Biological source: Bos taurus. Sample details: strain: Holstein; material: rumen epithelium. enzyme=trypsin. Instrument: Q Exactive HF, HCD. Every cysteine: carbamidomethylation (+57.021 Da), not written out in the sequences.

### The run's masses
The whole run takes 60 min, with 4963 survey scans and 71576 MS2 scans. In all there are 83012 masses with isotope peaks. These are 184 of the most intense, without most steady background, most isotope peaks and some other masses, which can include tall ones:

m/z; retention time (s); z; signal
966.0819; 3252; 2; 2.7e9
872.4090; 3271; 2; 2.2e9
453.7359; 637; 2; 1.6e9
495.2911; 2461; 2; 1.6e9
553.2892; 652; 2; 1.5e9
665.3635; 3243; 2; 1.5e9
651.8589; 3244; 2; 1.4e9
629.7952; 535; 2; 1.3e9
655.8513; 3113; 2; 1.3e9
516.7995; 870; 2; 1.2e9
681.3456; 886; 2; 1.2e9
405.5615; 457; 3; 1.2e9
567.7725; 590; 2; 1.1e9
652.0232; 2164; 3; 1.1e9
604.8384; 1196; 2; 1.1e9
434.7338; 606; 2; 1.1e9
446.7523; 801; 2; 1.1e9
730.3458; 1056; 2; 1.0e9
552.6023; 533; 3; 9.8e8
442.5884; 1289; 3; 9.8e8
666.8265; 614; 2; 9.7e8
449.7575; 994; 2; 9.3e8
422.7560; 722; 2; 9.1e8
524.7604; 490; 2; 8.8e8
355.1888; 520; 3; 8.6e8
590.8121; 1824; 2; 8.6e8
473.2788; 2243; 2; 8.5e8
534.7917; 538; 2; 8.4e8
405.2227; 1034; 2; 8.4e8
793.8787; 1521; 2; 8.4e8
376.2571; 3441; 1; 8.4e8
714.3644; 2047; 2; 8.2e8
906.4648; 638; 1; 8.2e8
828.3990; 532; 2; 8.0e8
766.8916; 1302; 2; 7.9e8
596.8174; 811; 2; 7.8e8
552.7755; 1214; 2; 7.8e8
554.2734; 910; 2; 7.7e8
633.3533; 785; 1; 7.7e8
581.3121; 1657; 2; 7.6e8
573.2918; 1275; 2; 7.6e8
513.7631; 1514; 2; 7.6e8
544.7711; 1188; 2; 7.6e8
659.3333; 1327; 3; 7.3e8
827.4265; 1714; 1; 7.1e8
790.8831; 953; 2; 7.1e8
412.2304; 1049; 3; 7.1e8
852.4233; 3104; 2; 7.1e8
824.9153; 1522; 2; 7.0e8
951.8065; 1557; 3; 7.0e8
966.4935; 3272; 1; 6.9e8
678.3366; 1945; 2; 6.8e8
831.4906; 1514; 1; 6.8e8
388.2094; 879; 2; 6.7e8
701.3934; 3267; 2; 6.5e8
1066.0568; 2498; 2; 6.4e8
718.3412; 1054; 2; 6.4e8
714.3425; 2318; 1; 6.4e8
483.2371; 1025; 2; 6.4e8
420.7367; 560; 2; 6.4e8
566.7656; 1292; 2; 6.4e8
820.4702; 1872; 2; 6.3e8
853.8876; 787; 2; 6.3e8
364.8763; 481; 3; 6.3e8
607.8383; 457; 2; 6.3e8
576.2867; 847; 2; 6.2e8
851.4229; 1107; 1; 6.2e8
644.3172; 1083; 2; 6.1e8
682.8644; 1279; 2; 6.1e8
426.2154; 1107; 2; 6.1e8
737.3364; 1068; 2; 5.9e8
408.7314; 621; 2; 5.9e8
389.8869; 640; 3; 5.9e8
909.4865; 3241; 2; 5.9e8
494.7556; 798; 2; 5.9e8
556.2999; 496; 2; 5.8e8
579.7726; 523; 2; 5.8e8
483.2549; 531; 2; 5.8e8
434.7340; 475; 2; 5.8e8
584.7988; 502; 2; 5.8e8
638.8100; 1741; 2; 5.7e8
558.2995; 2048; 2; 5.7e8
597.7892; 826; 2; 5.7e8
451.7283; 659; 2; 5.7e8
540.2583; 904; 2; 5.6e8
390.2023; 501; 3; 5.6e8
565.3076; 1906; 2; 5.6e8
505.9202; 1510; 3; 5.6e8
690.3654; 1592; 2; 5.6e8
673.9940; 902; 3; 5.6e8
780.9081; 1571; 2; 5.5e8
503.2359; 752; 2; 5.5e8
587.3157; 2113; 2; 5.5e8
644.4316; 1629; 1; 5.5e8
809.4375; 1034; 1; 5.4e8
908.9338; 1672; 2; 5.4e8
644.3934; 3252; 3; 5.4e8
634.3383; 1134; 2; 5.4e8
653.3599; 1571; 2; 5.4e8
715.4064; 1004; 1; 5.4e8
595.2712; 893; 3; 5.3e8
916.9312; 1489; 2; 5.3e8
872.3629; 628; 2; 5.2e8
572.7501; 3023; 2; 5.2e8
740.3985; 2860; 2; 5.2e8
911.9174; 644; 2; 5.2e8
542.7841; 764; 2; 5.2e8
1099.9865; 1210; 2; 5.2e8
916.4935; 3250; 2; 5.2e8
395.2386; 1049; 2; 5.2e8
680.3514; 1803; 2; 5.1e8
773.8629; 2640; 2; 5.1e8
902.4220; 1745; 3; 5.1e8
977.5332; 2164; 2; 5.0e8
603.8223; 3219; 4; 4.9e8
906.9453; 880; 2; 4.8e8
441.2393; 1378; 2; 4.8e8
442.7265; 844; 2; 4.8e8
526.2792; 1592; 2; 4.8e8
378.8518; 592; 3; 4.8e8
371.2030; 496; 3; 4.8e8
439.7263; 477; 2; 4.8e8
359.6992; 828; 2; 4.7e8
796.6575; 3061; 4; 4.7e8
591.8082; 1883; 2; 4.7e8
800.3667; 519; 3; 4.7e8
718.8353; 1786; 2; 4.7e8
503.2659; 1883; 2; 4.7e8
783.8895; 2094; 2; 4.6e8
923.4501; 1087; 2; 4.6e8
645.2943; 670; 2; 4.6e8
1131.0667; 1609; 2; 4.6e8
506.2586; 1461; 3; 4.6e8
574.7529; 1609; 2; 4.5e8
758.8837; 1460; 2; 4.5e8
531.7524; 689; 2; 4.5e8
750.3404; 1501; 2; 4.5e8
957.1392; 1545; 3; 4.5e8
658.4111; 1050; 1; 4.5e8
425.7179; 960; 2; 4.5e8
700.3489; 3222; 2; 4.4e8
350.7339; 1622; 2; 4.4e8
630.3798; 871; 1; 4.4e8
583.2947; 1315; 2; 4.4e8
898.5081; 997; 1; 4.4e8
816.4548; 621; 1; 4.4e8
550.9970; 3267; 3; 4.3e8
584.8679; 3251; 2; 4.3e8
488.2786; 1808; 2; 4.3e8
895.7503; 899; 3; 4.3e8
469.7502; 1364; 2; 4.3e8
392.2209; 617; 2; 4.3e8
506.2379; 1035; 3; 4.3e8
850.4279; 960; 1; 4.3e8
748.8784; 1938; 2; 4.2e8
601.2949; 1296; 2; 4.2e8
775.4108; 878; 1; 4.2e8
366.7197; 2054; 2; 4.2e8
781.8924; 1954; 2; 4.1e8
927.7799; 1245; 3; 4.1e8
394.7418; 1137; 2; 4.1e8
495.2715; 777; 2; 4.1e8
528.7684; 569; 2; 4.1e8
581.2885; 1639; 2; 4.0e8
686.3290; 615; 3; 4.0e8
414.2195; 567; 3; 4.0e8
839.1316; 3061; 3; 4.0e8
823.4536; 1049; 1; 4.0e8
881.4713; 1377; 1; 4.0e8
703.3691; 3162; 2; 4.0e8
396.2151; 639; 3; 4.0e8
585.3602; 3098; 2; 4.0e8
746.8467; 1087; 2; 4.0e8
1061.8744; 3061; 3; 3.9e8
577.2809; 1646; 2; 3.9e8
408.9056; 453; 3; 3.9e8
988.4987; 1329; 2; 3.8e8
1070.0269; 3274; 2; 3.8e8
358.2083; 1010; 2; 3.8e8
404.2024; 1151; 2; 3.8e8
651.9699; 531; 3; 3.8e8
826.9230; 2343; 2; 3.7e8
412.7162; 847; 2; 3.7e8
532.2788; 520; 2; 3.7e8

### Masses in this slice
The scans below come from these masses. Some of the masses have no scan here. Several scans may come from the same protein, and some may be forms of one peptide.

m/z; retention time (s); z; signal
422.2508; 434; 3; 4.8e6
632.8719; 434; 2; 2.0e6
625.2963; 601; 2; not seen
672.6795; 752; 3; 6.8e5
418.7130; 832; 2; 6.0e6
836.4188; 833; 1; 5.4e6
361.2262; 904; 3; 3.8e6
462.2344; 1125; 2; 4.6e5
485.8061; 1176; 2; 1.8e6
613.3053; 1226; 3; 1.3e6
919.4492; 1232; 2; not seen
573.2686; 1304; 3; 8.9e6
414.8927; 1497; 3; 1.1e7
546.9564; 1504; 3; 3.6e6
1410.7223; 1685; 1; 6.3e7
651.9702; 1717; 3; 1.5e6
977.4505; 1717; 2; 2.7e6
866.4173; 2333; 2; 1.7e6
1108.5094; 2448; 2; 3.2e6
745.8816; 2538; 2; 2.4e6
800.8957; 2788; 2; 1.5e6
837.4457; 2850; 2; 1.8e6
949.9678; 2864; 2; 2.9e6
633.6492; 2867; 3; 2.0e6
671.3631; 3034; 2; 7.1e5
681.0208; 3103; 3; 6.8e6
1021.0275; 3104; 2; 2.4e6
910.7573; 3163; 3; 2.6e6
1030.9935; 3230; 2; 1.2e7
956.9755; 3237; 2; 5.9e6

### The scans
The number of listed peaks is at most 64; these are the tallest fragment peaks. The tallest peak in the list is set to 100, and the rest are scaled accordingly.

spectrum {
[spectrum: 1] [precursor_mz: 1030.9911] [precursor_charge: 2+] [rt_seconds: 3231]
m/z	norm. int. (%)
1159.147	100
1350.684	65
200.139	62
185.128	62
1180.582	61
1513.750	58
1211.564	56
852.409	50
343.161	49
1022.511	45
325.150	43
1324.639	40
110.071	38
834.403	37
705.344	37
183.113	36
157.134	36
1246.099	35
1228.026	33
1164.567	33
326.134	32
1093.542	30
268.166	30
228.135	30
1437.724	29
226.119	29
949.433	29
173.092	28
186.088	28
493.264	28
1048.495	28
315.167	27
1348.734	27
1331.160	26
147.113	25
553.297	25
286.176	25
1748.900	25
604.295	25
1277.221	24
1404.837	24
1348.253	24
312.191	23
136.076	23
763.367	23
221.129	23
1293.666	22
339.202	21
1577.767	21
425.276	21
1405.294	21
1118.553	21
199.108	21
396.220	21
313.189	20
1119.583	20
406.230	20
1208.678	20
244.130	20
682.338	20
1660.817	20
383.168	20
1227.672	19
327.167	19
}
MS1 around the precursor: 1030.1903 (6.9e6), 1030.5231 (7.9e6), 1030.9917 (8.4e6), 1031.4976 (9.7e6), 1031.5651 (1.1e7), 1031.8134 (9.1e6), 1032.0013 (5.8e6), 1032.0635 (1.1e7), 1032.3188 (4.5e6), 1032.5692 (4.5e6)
Explained peaks:
* 147.113 = y_1
* 604.295 = y_5
* 705.344 = y_6
* 852.409 = y_7
* 1022.511 = y_9
* 1093.542 = y_10
* 1180.582 = y_11
* 1293.666 = y_12
* 1350.684 = y_13
* 1513.750 = y_14
* 1660.817 = y_15
* 186.088 = b_2
* 244.130 = y_2-H2O
* 834.403 = y_7-H2O
* 383.168 = b_4-H2O
* 343.161 = NDI internal
* 136.076 = imm Y
Rank 1: ANNTFYGLSAGIFTNDIDK - good, 90%
Source protein: Aldehyde dehydrogenase 1A1 (ALDH1A1, P48644)

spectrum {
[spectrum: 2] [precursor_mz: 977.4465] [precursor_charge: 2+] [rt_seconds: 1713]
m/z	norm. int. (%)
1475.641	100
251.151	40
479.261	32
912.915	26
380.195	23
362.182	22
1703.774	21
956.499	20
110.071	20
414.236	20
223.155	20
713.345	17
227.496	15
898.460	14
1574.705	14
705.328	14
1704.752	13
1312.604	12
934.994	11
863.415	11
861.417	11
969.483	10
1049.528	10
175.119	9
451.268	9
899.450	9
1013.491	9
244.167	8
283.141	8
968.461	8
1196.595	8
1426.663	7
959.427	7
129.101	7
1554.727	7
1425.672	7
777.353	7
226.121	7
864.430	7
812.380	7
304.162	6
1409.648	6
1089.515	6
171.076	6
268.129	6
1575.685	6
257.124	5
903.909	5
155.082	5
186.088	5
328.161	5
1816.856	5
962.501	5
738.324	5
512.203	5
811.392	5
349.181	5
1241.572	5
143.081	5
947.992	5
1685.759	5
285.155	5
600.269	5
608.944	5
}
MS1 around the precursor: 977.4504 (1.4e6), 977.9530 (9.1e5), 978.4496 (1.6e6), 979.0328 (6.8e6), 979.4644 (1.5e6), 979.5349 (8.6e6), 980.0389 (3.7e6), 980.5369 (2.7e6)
Explained peaks:
* 175.119 = y_1
* 861.417 = y_8
* 1089.515 = y_10
* 1475.641 = y_13
* 738.324 = y_13²⁺
* 1574.705 = y_14
* 1703.774 = y_15
* 1816.856 = y_16
* 251.151 = b_2
* 380.195 = b_3
* 479.261 = b_4
* 1685.759 = y_15-H2O
* 362.182 = b_3-H2O
* 223.155 = a_2
* 451.268 = a_4
* 968.461 = prec-H2O²⁺
* 155.082 = GP internal
* 186.088 = QG internal
* 283.141 = QGP internal
* 110.071 = imm H
Rank 1: HLEVPCELDSETSQGPR - good, 90%
Source protein: Tankyrase 1 binding protein 1 (TNKS1BP1, A0A3Q1N4H7)

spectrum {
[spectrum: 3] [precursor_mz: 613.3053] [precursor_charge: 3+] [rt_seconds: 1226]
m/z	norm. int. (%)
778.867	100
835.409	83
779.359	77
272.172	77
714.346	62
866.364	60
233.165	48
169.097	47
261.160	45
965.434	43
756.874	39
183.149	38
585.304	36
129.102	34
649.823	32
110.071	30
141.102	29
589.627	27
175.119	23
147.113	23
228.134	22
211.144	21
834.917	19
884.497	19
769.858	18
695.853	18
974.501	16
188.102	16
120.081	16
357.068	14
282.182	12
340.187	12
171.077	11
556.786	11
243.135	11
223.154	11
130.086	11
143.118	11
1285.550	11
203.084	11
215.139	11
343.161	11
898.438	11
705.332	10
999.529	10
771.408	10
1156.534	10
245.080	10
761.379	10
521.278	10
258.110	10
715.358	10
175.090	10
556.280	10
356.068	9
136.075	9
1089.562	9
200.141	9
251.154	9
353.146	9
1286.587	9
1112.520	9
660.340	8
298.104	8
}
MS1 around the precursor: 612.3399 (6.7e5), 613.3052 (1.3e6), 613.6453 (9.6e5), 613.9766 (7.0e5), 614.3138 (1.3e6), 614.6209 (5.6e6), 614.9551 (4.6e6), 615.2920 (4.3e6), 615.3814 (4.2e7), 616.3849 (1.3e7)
Explained peaks:
* 175.119 = y_1
* 272.172 = y_2
* 771.408 = y_6
* 521.278 = y_10²⁺
* 585.304 = y_12²⁺
* 649.823 = y_13²⁺
* 714.346 = y_14²⁺
* 778.867 = y_15²⁺
* 835.409 = y_16²⁺
* 589.627 = y_17³⁺
* 169.097 = b_2
* 282.182 = b_3
* 769.858 = y_15-H2O²⁺
* 779.359 = b_8-H2O
* 141.102 = a_2
* 183.149 = PL-CO internal
* 211.144 = PL internal
* 215.139 = LE-CO internal
* 243.135 = LE internal
* 258.110 = EGA internal
* 340.187 = PLE internal
Rank 1: APLEEEGAAAGADRVEPR - firm, 99%
Source protein: Tankyrase 1 binding protein 1 (TNKS1BP1, A0A3Q1N4H7)

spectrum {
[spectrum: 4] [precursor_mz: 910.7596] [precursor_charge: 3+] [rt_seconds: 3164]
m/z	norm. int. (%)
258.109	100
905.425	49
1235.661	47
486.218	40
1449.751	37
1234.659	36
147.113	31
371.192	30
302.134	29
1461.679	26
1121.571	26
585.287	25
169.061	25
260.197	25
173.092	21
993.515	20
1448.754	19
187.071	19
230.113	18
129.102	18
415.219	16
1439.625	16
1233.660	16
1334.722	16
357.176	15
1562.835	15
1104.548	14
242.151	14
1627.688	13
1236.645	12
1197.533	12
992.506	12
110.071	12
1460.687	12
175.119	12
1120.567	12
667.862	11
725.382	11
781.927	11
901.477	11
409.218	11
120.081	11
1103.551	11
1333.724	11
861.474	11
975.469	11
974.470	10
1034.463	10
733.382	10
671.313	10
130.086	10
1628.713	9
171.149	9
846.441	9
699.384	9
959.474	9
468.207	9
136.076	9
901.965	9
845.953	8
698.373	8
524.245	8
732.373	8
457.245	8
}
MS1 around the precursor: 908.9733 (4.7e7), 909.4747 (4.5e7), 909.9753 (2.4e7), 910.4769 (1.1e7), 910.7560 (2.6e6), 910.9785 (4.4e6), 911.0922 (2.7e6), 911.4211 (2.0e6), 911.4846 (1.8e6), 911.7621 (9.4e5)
Explained peaks:
* 175.119 = y_1
* 409.218 = y_3
* 524.245 = y_4
* 671.313 = y_5
* 905.425 = y_7
* 1034.463 = y_8
* 1197.533 = y_9
* 1439.625 = y_12
* 1627.688 = y_14
* 173.092 = b_2
* 302.134 = b_3
* 415.219 = b_4
* 1103.551 = b_10
* 110.071 = imm H
* 120.081 = imm F
* 136.076 = imm Y
* 1104.548 = b_10 iso1
Rank 1: TAELLQVANYGMGGQYEPHFDFSR - firm, 99%
Source protein: procollagen-proline 4-dioxygenase (P4HA2, F1MJQ4)

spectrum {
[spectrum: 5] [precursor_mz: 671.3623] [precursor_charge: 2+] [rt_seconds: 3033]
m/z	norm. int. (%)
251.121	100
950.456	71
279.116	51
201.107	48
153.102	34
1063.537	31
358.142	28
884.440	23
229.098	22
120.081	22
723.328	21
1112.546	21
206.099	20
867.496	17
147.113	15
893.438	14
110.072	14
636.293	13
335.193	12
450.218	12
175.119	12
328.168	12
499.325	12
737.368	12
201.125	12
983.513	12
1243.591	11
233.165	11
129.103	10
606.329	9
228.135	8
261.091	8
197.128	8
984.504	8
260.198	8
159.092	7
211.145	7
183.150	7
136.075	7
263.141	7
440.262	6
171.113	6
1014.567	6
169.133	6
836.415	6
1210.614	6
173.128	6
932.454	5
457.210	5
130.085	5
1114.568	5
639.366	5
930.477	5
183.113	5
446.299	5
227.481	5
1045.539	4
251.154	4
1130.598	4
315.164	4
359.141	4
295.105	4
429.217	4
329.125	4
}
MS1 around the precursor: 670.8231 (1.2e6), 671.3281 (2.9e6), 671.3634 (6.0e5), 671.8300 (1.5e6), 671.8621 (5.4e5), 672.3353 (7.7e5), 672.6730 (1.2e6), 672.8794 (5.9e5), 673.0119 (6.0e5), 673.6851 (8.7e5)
Explained peaks:
* 147.113 = y_1
* 260.198 = y_2
* 499.325 = y_5
* 867.496 = y_9
* 1014.567 = y_10
* 229.098 = b_2
* 328.168 = b_3
* 129.103 = y_1-H2O
* 130.085 = y_1-NH3
* 201.107 = a_2
* 120.081 = imm F
Rank 1: MPVFPGVDPAALK - firm, 99%
Source protein: KIAA1671 (KIAA1671, E1BC55)

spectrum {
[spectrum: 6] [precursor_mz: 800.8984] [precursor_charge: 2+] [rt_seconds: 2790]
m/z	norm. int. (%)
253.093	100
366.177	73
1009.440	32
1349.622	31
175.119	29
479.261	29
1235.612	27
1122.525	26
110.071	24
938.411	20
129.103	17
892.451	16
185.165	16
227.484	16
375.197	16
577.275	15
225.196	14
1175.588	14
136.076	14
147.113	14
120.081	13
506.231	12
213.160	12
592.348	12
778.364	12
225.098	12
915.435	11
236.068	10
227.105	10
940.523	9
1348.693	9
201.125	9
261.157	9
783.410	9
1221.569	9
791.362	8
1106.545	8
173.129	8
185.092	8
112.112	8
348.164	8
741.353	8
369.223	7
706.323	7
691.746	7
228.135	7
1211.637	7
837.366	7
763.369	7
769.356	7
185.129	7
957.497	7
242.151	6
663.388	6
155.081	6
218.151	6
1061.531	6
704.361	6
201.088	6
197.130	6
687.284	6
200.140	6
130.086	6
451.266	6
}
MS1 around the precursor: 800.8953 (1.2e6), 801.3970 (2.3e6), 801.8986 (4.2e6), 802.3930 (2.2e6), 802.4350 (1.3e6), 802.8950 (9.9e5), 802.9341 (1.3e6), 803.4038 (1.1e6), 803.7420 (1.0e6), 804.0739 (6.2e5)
Explained peaks:
* 147.113 = y_1
* 261.157 = y_3
* 375.197 = y_4
* 506.231 = y_5
* 577.275 = y_6
* 706.323 = y_7
* 837.366 = y_8
* 938.411 = y_9
* 1009.440 = y_10
* 1122.525 = y_11
* 1235.612 = y_12
* 1348.693 = y_13
* 253.093 = b_2
* 366.177 = b_3
* 479.261 = b_4
* 592.348 = b_5
* 663.388 = b_6
* 129.103 = y_1-H2O
* 130.086 = y_1-NH3
* 348.164 = b_3-H2O
* 225.098 = a_2
* 451.266 = a_4
* 185.129 = LA internal
* 201.088 = EA internal
* 110.071 = imm H
Rank 1: DHLLLATMEAMNGGK - firm, 99%
Source protein: Aldehyde dehydrogenase 1A1 (ALDH1A1, P48644)

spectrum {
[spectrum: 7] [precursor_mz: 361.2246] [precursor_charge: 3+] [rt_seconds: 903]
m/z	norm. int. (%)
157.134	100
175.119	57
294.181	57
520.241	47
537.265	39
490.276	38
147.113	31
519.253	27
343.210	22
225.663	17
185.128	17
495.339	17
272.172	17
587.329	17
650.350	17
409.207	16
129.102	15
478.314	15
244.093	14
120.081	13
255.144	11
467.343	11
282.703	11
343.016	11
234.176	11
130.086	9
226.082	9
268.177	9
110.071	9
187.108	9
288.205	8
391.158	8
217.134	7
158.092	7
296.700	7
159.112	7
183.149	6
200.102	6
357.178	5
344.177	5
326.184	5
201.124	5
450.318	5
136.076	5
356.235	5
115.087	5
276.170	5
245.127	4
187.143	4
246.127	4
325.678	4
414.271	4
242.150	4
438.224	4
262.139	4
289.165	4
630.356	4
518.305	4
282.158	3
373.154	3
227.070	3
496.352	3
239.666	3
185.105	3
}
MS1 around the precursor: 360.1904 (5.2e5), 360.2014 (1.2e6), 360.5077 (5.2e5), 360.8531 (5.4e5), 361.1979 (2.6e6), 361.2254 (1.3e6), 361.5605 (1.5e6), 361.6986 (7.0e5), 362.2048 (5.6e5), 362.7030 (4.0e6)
Explained peaks:
* 175.119 = y_1
* 272.172 = y_2
* 343.210 = y_3
* 490.276 = y_4
* 587.329 = y_5
* 495.339 = b_4
* 296.700 = b_5²⁺
* 158.092 = y_1-NH3
* 255.144 = y_2-NH3
* 326.184 = y_3-NH3
* 268.177 = b_2-NH3
* 478.314 = b_4-NH3
* 467.343 = a_4
* 120.081 = imm F
Rank 1: KRPLPFAPR - firm, 99%
Source protein: Tankyrase 1 binding protein 1 (TNKS1BP1, A0A3Q1N4H7)

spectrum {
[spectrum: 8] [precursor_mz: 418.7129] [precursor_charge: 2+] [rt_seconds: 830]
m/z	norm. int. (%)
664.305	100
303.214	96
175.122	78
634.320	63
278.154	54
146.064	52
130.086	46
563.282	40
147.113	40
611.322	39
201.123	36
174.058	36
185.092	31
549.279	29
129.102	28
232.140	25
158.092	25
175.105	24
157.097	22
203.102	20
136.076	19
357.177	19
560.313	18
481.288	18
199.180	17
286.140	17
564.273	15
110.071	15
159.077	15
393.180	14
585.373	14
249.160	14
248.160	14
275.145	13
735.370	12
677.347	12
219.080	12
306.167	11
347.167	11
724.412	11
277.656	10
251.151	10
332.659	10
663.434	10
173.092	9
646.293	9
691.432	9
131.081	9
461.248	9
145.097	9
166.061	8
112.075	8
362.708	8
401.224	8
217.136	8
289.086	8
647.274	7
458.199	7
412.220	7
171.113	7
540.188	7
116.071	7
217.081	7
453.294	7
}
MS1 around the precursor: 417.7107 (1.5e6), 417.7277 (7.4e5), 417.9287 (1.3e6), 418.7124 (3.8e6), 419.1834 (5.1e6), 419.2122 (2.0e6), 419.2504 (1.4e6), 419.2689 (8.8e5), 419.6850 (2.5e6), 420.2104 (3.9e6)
Explained peaks:
* 147.113 = y_1
* 278.154 = y_2
* 393.180 = y_3
* 563.282 = y_5
* 634.320 = y_6
* 735.370 = y_7
* 203.102 = b_2
* 129.102 = y_1-H2O
* 130.086 = y_1-NH3
* 185.092 = b_2-H2O
* 175.105 = a_2
* 286.140 = GLD internal
* 357.177 = AGLD internal
Rank 1: TTAGLDMK - firm, 99%
Source protein: T-complex protein 1 subunit beta (CCT2, Q3ZBH0)

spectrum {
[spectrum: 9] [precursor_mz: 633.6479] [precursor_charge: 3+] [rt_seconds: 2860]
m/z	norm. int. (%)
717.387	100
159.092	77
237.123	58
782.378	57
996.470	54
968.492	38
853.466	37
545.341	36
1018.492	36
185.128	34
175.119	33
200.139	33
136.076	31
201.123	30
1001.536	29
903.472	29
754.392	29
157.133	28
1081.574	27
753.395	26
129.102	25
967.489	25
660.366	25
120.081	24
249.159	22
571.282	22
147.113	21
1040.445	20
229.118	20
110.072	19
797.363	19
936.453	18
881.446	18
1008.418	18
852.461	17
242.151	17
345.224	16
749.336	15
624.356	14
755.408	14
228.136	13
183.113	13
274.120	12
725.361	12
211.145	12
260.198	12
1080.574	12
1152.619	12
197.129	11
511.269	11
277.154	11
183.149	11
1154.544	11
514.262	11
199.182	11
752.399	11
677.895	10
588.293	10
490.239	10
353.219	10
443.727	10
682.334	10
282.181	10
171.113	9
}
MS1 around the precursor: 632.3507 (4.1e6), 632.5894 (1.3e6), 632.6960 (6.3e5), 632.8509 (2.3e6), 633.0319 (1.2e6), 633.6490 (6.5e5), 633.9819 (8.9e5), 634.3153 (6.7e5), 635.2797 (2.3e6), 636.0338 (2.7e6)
Explained peaks:
* 175.119 = y_1
* 345.224 = y_3
* 545.341 = y_5
* 660.366 = y_6
* 717.387 = y_7
* 903.472 = y_8
* 1018.492 = y_9
* 514.262 = b_4
* 571.282 = b_5
* 725.361 = b_7
* 782.378 = b_8
* 881.446 = b_9
* 996.470 = b_10
* 443.727 = y_8-NH3²⁺
* 797.363 = b_16-H2O²⁺
* 159.092 = imm W
Rank 1: DRELGPGGVDWGDSLGLR - firm, 99%
Source protein: Tankyrase 1 binding protein 1 (TNKS1BP1, A0A3Q1N4H7)

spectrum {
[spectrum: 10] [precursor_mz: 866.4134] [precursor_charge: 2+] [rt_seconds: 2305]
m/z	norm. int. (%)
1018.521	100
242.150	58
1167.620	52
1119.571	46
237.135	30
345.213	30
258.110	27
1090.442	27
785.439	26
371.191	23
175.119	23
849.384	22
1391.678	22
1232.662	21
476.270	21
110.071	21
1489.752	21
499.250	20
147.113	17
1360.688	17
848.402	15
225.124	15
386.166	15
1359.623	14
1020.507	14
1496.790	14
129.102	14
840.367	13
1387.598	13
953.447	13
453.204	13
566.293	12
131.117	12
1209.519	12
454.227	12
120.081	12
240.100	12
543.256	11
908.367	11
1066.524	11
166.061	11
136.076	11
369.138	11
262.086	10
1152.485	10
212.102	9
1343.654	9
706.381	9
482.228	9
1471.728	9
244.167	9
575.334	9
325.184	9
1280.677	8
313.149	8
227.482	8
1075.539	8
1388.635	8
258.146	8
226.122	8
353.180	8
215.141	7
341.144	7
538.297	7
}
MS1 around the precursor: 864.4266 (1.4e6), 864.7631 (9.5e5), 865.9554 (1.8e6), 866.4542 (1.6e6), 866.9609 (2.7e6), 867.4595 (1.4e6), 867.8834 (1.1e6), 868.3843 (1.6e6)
Explained peaks:
* 147.113 = y_1
* 345.213 = y_3
* 1391.678 = y_12
* 212.102 = b_2
* 341.144 = b_3
* 953.447 = b_8
* 1090.442 = b_9
* 1387.598 = b_12
* 129.102 = y_1-H2O
* 313.149 = a_3
* 1359.623 = a_12
Rank 1: NPEPWETVDPTVPTK + a sodium ion in place of a proton (+21.982 Da) (site open) - speculative, 30%
Source protein: Chromosome 10 C15orf48 homolog (C10H15orf48, A5PK67), if the peptide is right

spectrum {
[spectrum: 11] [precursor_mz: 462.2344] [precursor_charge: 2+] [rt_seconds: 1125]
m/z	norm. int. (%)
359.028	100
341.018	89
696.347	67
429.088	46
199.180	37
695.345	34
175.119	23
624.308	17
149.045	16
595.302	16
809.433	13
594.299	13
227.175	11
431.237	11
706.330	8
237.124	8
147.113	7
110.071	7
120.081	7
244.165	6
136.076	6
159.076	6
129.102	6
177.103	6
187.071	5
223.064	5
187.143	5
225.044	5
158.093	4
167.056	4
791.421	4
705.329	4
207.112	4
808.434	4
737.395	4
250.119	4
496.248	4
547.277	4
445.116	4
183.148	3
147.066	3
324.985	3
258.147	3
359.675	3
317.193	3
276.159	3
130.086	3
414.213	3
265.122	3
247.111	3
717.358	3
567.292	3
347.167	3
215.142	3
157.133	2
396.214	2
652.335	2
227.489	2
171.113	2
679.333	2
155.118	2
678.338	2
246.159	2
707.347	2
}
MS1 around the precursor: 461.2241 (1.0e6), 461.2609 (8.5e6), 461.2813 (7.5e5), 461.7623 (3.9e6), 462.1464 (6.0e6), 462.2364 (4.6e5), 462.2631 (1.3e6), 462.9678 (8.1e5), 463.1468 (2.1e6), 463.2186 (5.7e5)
Explained peaks:
* 175.119 = y_1
* 496.248 = y_4
* 567.292 = y_5
* 624.308 = y_6
* 737.395 = y_7
* 808.434 = y_8
* 187.071 = b_2
* 158.093 = y_1-NH3
* 396.214 = y_8-NH3²⁺
* 159.076 = a_2
* 136.076 = imm Y
Rank 1: DALGAYASR - good, 90%
Source protein: Tankyrase 1 binding protein 1 (TNKS1BP1, A0A3Q1N4H7)

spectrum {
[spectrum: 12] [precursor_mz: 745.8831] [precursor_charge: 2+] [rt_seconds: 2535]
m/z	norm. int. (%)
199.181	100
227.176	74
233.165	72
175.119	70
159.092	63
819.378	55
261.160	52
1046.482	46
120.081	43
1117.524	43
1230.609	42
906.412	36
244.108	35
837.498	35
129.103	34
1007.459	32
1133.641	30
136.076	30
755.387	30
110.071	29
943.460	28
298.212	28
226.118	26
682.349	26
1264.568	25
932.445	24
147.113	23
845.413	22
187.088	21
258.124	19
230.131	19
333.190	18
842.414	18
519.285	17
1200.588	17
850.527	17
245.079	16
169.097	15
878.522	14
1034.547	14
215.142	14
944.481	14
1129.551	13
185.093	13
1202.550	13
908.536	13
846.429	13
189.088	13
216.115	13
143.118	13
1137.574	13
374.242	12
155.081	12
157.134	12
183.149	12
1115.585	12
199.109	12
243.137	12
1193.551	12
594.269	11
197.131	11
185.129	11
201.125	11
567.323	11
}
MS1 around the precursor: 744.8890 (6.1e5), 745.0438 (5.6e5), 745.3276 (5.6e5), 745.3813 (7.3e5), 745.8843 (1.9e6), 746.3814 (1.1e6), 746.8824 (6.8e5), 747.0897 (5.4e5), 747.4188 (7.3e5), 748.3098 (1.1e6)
Explained peaks:
* 175.119 = y_1
* 333.190 = y_3
* 519.285 = y_5
* 682.349 = y_6
* 845.413 = y_7
* 932.445 = y_8
* 1046.482 = y_9
* 1117.524 = y_10
* 1230.609 = y_11
* 261.160 = b_2
* 374.242 = b_3
* 233.165 = a_2
* 298.212 = ILA internal
* 120.081 = imm F
* 136.076 = imm Y
Rank 1: FILANSYYSVSAR - firm, 99%
Source protein: V-type proton ATPase subunit S1 (ATP6AP1, P40682)

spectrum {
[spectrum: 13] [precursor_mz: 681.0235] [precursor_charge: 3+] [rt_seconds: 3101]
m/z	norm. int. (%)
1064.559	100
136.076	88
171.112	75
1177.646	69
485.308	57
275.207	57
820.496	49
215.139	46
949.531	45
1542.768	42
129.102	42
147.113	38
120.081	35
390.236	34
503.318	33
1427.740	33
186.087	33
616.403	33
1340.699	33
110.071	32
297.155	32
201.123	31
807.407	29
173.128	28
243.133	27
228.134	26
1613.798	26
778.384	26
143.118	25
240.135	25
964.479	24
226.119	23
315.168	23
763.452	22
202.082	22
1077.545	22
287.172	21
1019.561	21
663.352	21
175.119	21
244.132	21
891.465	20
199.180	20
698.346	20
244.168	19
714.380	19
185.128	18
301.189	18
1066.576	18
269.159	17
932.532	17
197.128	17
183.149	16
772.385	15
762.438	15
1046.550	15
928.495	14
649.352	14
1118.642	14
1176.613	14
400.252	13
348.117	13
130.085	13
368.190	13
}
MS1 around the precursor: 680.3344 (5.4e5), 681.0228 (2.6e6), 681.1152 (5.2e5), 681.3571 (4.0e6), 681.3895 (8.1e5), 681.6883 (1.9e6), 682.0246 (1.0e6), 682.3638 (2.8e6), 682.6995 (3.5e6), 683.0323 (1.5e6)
Explained peaks:
* 147.113 = y_1
* 275.207 = y_2
* 390.236 = y_3
* 503.318 = y_4
* 616.403 = y_5
* 820.496 = y_7
* 949.531 = y_8
* 1064.559 = y_9
* 1177.646 = y_10
* 1340.699 = y_11
* 1427.740 = y_12
* 714.380 = y_12²⁺
* 1542.768 = y_13
* 1613.798 = y_14
* 807.407 = y_14²⁺
* 964.479 = y_18²⁺
* 171.112 = b_2
* 228.134 = b_3
* 315.168 = b_4
* 129.102 = y_1-H2O
* 130.085 = y_1-NH3
* 485.308 = y_4-H2O
* 1046.550 = y_9-H2O
* 297.155 = b_4-H2O
* 143.118 = a_2
* 287.172 = a_4
* 173.128 = SL-CO internal
* 185.128 = LA internal
* 201.123 = SL internal
* 202.082 = GGS internal
* 120.081 = imm F
* 136.076 = imm Y
Rank 1: LGGSLADSYLDEGFLLDKK - firm, 99%
Source protein: T-complex protein 1 subunit beta (CCT2, Q3ZBH0)

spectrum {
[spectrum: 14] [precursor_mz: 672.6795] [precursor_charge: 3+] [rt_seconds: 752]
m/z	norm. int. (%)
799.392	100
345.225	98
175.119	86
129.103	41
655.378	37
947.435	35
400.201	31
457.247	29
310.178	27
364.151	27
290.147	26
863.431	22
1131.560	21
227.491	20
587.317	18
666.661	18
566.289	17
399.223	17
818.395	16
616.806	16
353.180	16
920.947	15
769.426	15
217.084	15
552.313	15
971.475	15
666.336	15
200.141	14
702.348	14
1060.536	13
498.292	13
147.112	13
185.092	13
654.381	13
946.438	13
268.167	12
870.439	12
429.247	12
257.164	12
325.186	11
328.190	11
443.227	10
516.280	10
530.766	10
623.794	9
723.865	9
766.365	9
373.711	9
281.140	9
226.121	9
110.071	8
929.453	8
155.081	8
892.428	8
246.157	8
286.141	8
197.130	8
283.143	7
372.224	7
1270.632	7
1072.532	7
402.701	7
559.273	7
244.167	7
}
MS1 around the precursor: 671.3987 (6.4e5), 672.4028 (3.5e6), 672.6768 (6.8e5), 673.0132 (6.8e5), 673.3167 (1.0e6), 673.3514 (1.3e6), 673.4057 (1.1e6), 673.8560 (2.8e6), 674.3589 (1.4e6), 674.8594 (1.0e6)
Explained peaks:
* 147.112 = y_1
* 372.224 = y_3
* 429.247 = y_4
* 516.280 = y_5
* 587.317 = y_6
* 702.348 = y_7
* 799.392 = y_8
* 400.201 = y_8²⁺
* 870.439 = y_9
* 971.475 = y_10
* 1072.532 = y_11
* 1270.632 = y_13
* 200.141 = b_2
* 552.313 = b_6
* 325.186 = b_7²⁺
* 373.711 = b_8²⁺
* 129.103 = y_1-H2O
* 723.865 = y_15-H2O²⁺
* 283.143 = GPQ internal
* 353.180 = PSPA internal
Rank 1: AKPSPAPPPTTTAPDASGPQK - good, 90%
Source protein: Peroxisomal biogenesis factor 19 (PEX19, Q3SZD1)

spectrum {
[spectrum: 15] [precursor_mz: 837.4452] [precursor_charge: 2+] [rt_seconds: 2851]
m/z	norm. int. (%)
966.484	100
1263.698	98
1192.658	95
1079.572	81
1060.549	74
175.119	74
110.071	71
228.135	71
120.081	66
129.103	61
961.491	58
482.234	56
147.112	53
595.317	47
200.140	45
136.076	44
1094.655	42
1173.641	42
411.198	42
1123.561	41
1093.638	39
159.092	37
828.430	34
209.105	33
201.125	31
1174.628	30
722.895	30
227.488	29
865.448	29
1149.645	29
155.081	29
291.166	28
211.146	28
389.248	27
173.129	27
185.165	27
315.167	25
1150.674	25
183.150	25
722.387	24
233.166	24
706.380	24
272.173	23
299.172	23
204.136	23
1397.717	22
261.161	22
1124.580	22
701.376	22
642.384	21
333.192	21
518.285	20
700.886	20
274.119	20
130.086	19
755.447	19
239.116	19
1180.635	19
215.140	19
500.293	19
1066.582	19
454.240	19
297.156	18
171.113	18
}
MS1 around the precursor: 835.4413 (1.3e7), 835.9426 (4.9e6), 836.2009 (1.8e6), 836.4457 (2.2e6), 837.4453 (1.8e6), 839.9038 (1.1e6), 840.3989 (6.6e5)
Explained peaks:
* 175.119 = y_1
* 865.448 = y_7
* 966.484 = y_8
* 1079.572 = y_9
* 1192.658 = y_10
* 1263.698 = y_11
* 700.886 = y_12²⁺
* 411.198 = b_4
* 482.234 = b_5
* 595.317 = b_6
* 1174.628 = y_10-H2O
* 155.081 = b_2-H2O
* 454.240 = a_5
* 828.430 = prec-H2O²⁺
* 110.071 = imm H
* 136.076 = imm Y
Rank 1: TATHALITGLEEYVR - firm, 99%
Source protein: Large proline-rich protein BAG6 (BAG6, A0AAA9S5L9)

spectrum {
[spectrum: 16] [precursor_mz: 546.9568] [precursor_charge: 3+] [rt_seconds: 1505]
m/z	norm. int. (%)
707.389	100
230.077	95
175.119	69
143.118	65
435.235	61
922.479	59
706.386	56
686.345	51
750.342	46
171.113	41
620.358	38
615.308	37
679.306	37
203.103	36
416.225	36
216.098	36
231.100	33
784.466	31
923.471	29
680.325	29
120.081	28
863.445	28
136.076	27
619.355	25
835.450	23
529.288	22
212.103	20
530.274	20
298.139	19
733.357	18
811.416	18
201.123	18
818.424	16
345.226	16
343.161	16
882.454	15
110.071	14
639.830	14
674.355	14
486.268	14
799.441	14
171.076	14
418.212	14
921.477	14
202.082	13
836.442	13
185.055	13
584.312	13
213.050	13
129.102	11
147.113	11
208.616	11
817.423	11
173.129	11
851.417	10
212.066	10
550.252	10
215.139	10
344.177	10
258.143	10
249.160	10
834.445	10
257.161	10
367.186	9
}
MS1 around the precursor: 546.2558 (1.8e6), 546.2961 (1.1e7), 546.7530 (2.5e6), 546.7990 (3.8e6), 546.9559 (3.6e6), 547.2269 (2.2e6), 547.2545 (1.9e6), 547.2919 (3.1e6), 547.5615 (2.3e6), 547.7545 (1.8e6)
Explained peaks:
* 175.119 = y_1
* 674.355 = y_6
* 811.416 = y_7
* 882.454 = y_8
* 584.312 = y_11²⁺
* 231.100 = b_2
* 344.177 = b_3
* 639.830 = y_12-NH3²⁺
* 203.103 = a_2
* 110.071 = imm H
Rank 1: TELQTALAHTQQAAR - good, 90%
Source protein: Golgin A2 (GOLGA2, A0A3Q1LTM9)

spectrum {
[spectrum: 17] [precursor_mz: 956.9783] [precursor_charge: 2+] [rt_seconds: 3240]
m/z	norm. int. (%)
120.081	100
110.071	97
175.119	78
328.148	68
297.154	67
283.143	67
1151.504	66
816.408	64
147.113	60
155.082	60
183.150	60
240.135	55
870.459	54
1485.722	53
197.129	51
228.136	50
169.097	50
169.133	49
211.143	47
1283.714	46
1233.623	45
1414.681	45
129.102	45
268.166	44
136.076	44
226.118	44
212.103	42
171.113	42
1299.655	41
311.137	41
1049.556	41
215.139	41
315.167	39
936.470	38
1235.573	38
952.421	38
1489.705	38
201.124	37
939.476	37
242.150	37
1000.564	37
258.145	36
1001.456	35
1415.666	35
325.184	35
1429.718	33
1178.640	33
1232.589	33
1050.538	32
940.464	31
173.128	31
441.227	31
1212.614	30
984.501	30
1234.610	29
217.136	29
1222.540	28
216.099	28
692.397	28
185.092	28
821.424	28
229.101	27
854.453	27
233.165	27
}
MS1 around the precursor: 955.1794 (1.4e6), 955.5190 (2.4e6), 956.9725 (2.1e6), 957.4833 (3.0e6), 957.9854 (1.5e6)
Compared with scan 13, this peptide measures about 128.11 Da lighter. Shared peaks include scan 13's b_2, b_3, b_4 and y_1. Moved by the same mass: that scan's y_7 to 692.397 (y_6 here), y_9 to 936.470 (y_8 here), y_10 to 1049.556 (y_9 here), y_11 to 1212.614 (y_10 here), y_12 to 1299.655 (y_11 here).
Explained peaks:
* 147.113 = y_1
* 692.397 = y_6
* 936.470 = y_8
* 1049.556 = y_9
* 1212.614 = y_10
* 1299.655 = y_11
* 1414.681 = y_12
* 1485.722 = y_13
* 171.113 = b_2
* 228.136 = b_3
* 315.167 = b_4
* 129.102 = y_1-H2O
* 297.154 = b_4-H2O
* 240.135 = GSL-H2O internal
* 258.145 = GSL internal
* 120.081 = imm F
* 136.076 = imm Y
Rank 1: LGGSLADSYLDEGFLLDK - firm, 99%
Source protein: T-complex protein 1 subunit beta (CCT2, Q3ZBH0)

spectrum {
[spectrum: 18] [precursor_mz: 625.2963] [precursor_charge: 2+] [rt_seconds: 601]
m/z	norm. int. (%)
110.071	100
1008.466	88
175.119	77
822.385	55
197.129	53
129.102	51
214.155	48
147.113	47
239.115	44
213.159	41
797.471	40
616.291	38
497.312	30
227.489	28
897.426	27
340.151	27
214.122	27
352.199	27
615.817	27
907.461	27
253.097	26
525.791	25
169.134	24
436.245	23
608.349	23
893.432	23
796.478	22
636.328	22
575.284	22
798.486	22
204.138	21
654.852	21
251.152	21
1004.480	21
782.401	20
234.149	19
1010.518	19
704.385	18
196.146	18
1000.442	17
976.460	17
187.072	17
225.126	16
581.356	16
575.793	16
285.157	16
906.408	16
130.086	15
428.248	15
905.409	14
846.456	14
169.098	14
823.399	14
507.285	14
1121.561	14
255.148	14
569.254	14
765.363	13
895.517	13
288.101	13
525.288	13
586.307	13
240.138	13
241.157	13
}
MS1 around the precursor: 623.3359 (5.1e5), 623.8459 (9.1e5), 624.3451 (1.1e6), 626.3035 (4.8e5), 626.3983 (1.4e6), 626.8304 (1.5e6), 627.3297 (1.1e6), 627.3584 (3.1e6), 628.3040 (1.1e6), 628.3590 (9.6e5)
Explained peaks:
* 147.113 = y_1
* 234.149 = y_2
* 436.245 = y_4
* 507.285 = y_5
* 636.328 = y_6
* 765.363 = y_7
* 822.385 = y_8
* 893.432 = y_9
* 1008.466 = y_10
* 1121.561 = y_11
* 129.102 = y_1-H2O
* 130.086 = y_1-NH3
* 225.126 = b_2-NH3
* 340.151 = b_3-NH3
* 214.155 = a_2
* 616.291 = prec-H2O²⁺
Rank 1: QLDAGEEATTSK - firm, 99%
Source protein: procollagen-proline 4-dioxygenase (P4HA2, F1MJQ4)

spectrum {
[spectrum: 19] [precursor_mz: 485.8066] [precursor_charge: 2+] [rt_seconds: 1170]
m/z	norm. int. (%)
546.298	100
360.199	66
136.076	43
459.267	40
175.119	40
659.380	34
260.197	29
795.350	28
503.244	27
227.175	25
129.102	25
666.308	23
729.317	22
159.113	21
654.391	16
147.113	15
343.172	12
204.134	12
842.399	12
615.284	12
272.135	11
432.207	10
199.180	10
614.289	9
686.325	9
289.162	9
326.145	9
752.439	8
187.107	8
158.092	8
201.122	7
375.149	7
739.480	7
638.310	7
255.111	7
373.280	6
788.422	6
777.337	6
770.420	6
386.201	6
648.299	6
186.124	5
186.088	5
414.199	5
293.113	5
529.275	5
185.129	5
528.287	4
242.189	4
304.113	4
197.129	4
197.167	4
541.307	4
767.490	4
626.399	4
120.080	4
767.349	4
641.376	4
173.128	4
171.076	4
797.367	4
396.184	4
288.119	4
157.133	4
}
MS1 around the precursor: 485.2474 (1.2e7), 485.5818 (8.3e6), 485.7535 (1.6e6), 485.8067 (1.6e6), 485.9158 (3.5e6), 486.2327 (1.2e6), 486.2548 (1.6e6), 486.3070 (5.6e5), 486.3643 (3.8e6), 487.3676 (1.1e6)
Explained peaks: none
Rank 1: not identified

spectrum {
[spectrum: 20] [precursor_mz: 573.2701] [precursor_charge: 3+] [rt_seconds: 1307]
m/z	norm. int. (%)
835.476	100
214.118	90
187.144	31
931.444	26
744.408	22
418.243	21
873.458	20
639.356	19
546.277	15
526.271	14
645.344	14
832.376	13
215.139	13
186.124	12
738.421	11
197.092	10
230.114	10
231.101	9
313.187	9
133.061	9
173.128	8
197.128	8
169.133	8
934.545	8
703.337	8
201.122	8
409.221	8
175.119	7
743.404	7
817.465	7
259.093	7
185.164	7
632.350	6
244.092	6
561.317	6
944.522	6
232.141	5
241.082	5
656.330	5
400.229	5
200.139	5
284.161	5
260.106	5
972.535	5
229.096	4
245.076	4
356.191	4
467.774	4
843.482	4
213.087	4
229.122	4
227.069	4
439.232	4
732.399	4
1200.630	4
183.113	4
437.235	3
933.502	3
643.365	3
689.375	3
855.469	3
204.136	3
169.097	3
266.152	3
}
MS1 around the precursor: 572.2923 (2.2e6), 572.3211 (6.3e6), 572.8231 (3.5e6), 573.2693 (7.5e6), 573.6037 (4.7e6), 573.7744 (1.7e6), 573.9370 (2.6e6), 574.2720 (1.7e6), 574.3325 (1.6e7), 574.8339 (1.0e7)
Explained peaks:
* 175.119 = y_1
* 409.221 = y_3
* 546.277 = y_4
* 645.344 = y_5
* 744.408 = y_6
* 873.458 = y_7
* 437.235 = y_7²⁺
* 972.535 = y_8
* 1200.630 = y_10
* 259.093 = b_2
* 656.330 = y_11-NH3²⁺
* 241.082 = b_2-H2O
* 231.101 = a_2
Rank 1: EEMQNNVEVVHAYR - firm, 99%
Source protein: Protein NDRG1 (NDRG1, Q3SYX0)

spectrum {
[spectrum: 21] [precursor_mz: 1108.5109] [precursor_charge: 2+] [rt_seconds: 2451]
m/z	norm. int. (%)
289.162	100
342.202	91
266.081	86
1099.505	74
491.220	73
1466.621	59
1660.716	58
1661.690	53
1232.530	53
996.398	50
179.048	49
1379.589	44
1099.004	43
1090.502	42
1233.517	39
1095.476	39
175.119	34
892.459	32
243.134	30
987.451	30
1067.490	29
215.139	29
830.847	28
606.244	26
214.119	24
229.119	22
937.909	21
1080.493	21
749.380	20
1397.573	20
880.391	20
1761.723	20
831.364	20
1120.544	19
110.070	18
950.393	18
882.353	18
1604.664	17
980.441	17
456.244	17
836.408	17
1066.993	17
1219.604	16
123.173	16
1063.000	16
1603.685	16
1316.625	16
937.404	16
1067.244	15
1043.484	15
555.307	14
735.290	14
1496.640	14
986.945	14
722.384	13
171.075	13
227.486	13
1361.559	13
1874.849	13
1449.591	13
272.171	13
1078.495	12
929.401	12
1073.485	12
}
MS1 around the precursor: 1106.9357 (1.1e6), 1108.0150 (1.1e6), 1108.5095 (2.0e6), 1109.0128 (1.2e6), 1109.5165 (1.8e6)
Explained peaks:
* 175.119 = y_1
* 289.162 = y_2
* 491.220 = y_4
* 606.244 = y_5
* 735.290 = y_6
* 882.353 = y_7
* 996.398 = y_8
* 1095.476 = y_9
* 1232.530 = y_10
* 1379.589 = y_11
* 1466.621 = y_12
* 1603.685 = y_13
* 1660.716 = y_14
* 830.847 = y_14²⁺
* 880.391 = y_15²⁺
* 937.404 = y_16²⁺
* 986.945 = y_17²⁺
* 1043.484 = y_18²⁺
* 243.134 = b_2
* 342.202 = b_3
* 456.244 = b_4
* 555.307 = b_5
* 749.380 = b_7
* 1120.544 = b_10
* 1219.604 = b_11
* 1449.591 = y_12-NH3
* 1316.625 = b_12-NH3
* 215.139 = a_2
* 1099.004 = prec-H2O²⁺
* 1099.505 = prec-NH3²⁺
* 214.119 = VN internal
* 110.070 = imm H
* 937.909 = y_16²⁺ iso1
* 987.451 = y_17²⁺ iso1
Rank 1: EIVNVGHSFHVNFEDSDNR picked at isotope +1 - good, 90%
Source protein: Carbonic anhydrase 1 (CA1, Q1LZA1)

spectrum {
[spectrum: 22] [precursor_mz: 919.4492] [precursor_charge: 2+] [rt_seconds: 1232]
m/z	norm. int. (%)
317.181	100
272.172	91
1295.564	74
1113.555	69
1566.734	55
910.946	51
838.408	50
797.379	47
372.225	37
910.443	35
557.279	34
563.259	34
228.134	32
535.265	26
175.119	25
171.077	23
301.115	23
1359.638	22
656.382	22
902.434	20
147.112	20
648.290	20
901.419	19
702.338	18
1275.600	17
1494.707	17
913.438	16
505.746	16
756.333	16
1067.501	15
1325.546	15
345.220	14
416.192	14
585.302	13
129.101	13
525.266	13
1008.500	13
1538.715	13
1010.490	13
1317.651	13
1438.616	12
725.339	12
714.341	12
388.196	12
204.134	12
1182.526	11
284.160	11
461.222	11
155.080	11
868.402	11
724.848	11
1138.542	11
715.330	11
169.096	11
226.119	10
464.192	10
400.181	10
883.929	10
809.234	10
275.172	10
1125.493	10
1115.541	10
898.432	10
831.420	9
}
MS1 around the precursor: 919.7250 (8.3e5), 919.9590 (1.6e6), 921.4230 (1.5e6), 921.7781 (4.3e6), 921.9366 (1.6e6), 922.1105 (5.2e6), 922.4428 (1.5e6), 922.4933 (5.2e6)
The same neutral mass as scan 3, in a different charge state and at about the same time. Shared peaks include that scan's b_2, y_1, y_2, y_12²⁺ and y_14²⁺.
Explained peaks:
* 175.119 = y_1
* 272.172 = y_2
* 656.382 = y_5
* 585.302 = y_12²⁺
* 714.341 = y_14²⁺
* 883.929 = y_17²⁺
* 169.096 = b_2
* 868.402 = b_9
* 1067.501 = b_12
* 1182.526 = b_13
* 1566.734 = b_16
* 1538.715 = y_15-H2O
* 910.443 = prec-H2O²⁺
* 910.946 = prec-NH3²⁺
Rank 1: APLEEEGAAAGADRVEPR - firm, 99%
Source protein: Tankyrase 1 binding protein 1 (TNKS1BP1, A0A3Q1N4H7)

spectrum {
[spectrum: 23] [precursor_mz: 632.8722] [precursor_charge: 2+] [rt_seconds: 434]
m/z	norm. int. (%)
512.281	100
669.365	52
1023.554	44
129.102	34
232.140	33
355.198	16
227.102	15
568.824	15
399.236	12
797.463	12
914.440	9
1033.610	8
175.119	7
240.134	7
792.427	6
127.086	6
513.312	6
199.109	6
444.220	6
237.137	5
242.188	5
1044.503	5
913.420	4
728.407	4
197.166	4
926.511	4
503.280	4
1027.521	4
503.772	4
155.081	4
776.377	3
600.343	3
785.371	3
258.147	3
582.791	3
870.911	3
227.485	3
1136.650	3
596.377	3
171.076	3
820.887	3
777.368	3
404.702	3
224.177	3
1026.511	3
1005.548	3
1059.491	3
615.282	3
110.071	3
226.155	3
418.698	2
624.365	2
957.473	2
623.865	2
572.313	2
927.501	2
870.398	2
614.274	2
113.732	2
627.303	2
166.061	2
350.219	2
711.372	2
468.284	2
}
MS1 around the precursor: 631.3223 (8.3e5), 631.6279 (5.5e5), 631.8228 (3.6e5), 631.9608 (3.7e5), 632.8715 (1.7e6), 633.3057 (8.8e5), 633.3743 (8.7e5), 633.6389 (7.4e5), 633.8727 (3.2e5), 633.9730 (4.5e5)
Explained peaks:
* 175.119 = y_1
* 232.140 = y_2
* 444.220 = y_4
* 572.313 = y_5
* 669.365 = y_6
* 797.463 = y_7
* 399.236 = y_7²⁺
* 926.511 = y_8
* 1023.554 = y_9
* 512.281 = y_9²⁺
* 1136.650 = y_10
* 568.824 = y_10²⁺
* 242.188 = b_2
* 468.284 = b_4
* 596.377 = b_5
* 1033.610 = b_9
* 1005.548 = y_9-H2O
* 503.280 = y_9-H2O²⁺
* 503.772 = y_9-NH3²⁺
* 224.177 = b_2-H2O
* 623.865 = prec-H2O²⁺
* 624.365 = prec-NH3²⁺
* 199.109 = PE-CO internal
* 226.155 = KP internal
* 227.102 = PE internal
* 240.134 = EK-H2O internal
* 258.147 = EK internal
* 355.198 = PEK internal
Rank 1: KLPEKPKPN(+0.98)GR - firm, 98%
Source protein: Metadherin (MTDH, A0A3Q1MQI0)

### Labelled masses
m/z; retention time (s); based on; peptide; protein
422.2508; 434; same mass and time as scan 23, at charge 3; KLPEKPKPN(+0.98)GR; MTDH
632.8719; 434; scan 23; KLPEKPKPN(+0.98)GR; MTDH
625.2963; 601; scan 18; QLDAGEEATTSK; P4HA2
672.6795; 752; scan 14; AKPSPAPPPTTTAPDASGPQK; PEX19
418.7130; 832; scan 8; TTAGLDMK; CCT2
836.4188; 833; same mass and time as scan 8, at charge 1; TTAGLDMK; CCT2
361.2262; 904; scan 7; KRPLPFAPR; TNKS1BP1
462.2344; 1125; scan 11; DALGAYASR; TNKS1BP1
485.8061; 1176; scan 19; unknown; -
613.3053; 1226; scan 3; APLEEEGAAAGADRVEPR; TNKS1BP1
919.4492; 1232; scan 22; APLEEEGAAAGADRVEPR; TNKS1BP1
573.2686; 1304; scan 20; EEMQNNVEVVHAYR; NDRG1
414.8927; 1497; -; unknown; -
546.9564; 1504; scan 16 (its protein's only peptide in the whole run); TELQTALAHTQQAAR; GOLGA2 (rests on one peptide)
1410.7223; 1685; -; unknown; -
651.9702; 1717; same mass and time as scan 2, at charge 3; HLEVPCELDSETSQGPR; TNKS1BP1
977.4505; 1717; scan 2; HLEVPCELDSETSQGPR; TNKS1BP1
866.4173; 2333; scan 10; NPEPWETVDPTVPTK and a sodium ion in place of a proton (+21.982 Da), position not fixed by the fragments (only a guess); C10H15orf48, if the peptide is right
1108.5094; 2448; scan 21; EIVNVGHSFHVNFEDSDNR picked at isotope +1; CA1
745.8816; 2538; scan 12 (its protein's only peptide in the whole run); FILANSYYSVSAR; ATP6AP1 (rests on one peptide)
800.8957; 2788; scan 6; DHLLLATMEAMNGGK; ALDH1A1
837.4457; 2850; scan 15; TATHALITGLEEYVR; BAG6
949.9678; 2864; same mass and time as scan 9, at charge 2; DRELGPGGVDWGDSLGLR; TNKS1BP1
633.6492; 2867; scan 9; DRELGPGGVDWGDSLGLR; TNKS1BP1
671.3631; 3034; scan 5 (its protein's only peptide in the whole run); MPVFPGVDPAALK; KIAA1671 (E1BC55) (rests on one peptide)
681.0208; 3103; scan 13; LGGSLADSYLDEGFLLDKK; CCT2
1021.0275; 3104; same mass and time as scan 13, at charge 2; LGGSLADSYLDEGFLLDKK; CCT2
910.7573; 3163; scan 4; TAELLQVANYGMGGQYEPHFDFSR; P4HA2
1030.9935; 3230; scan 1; ANNTFYGLSAGIFTNDIDK; ALDH1A1
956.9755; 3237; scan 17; LGGSLADSYLDEGFLLDK; CCT2

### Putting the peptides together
- Scans 1 and 6: 2 peptides of Aldehyde dehydrogenase 1A1 (ALDH1A1, P48644). These scans cover residues 99-113 and 421-439 of its 501 residues.
- Scans 2, 3, 7, 9, 11 and 22: 5 peptides of Tankyrase 1 binding protein 1 (TNKS1BP1, A0A3Q1N4H7). These scans cover residues 94-102, 1014-1022, 1361-1395 and 1537-1554 of its 1774 residues.
- Scans 4 and 18: 2 peptides of procollagen-proline 4-dioxygenase (P4HA2, F1MJQ4). These scans cover residues 206-217 and 423-446 of its 544 residues.
- Scans 8, 13 and 17: 3 peptides of T-complex protein 1 subunit beta (CCT2, Q3ZBH0). These scans cover residues 205-223 and 474-481 of its 535 residues.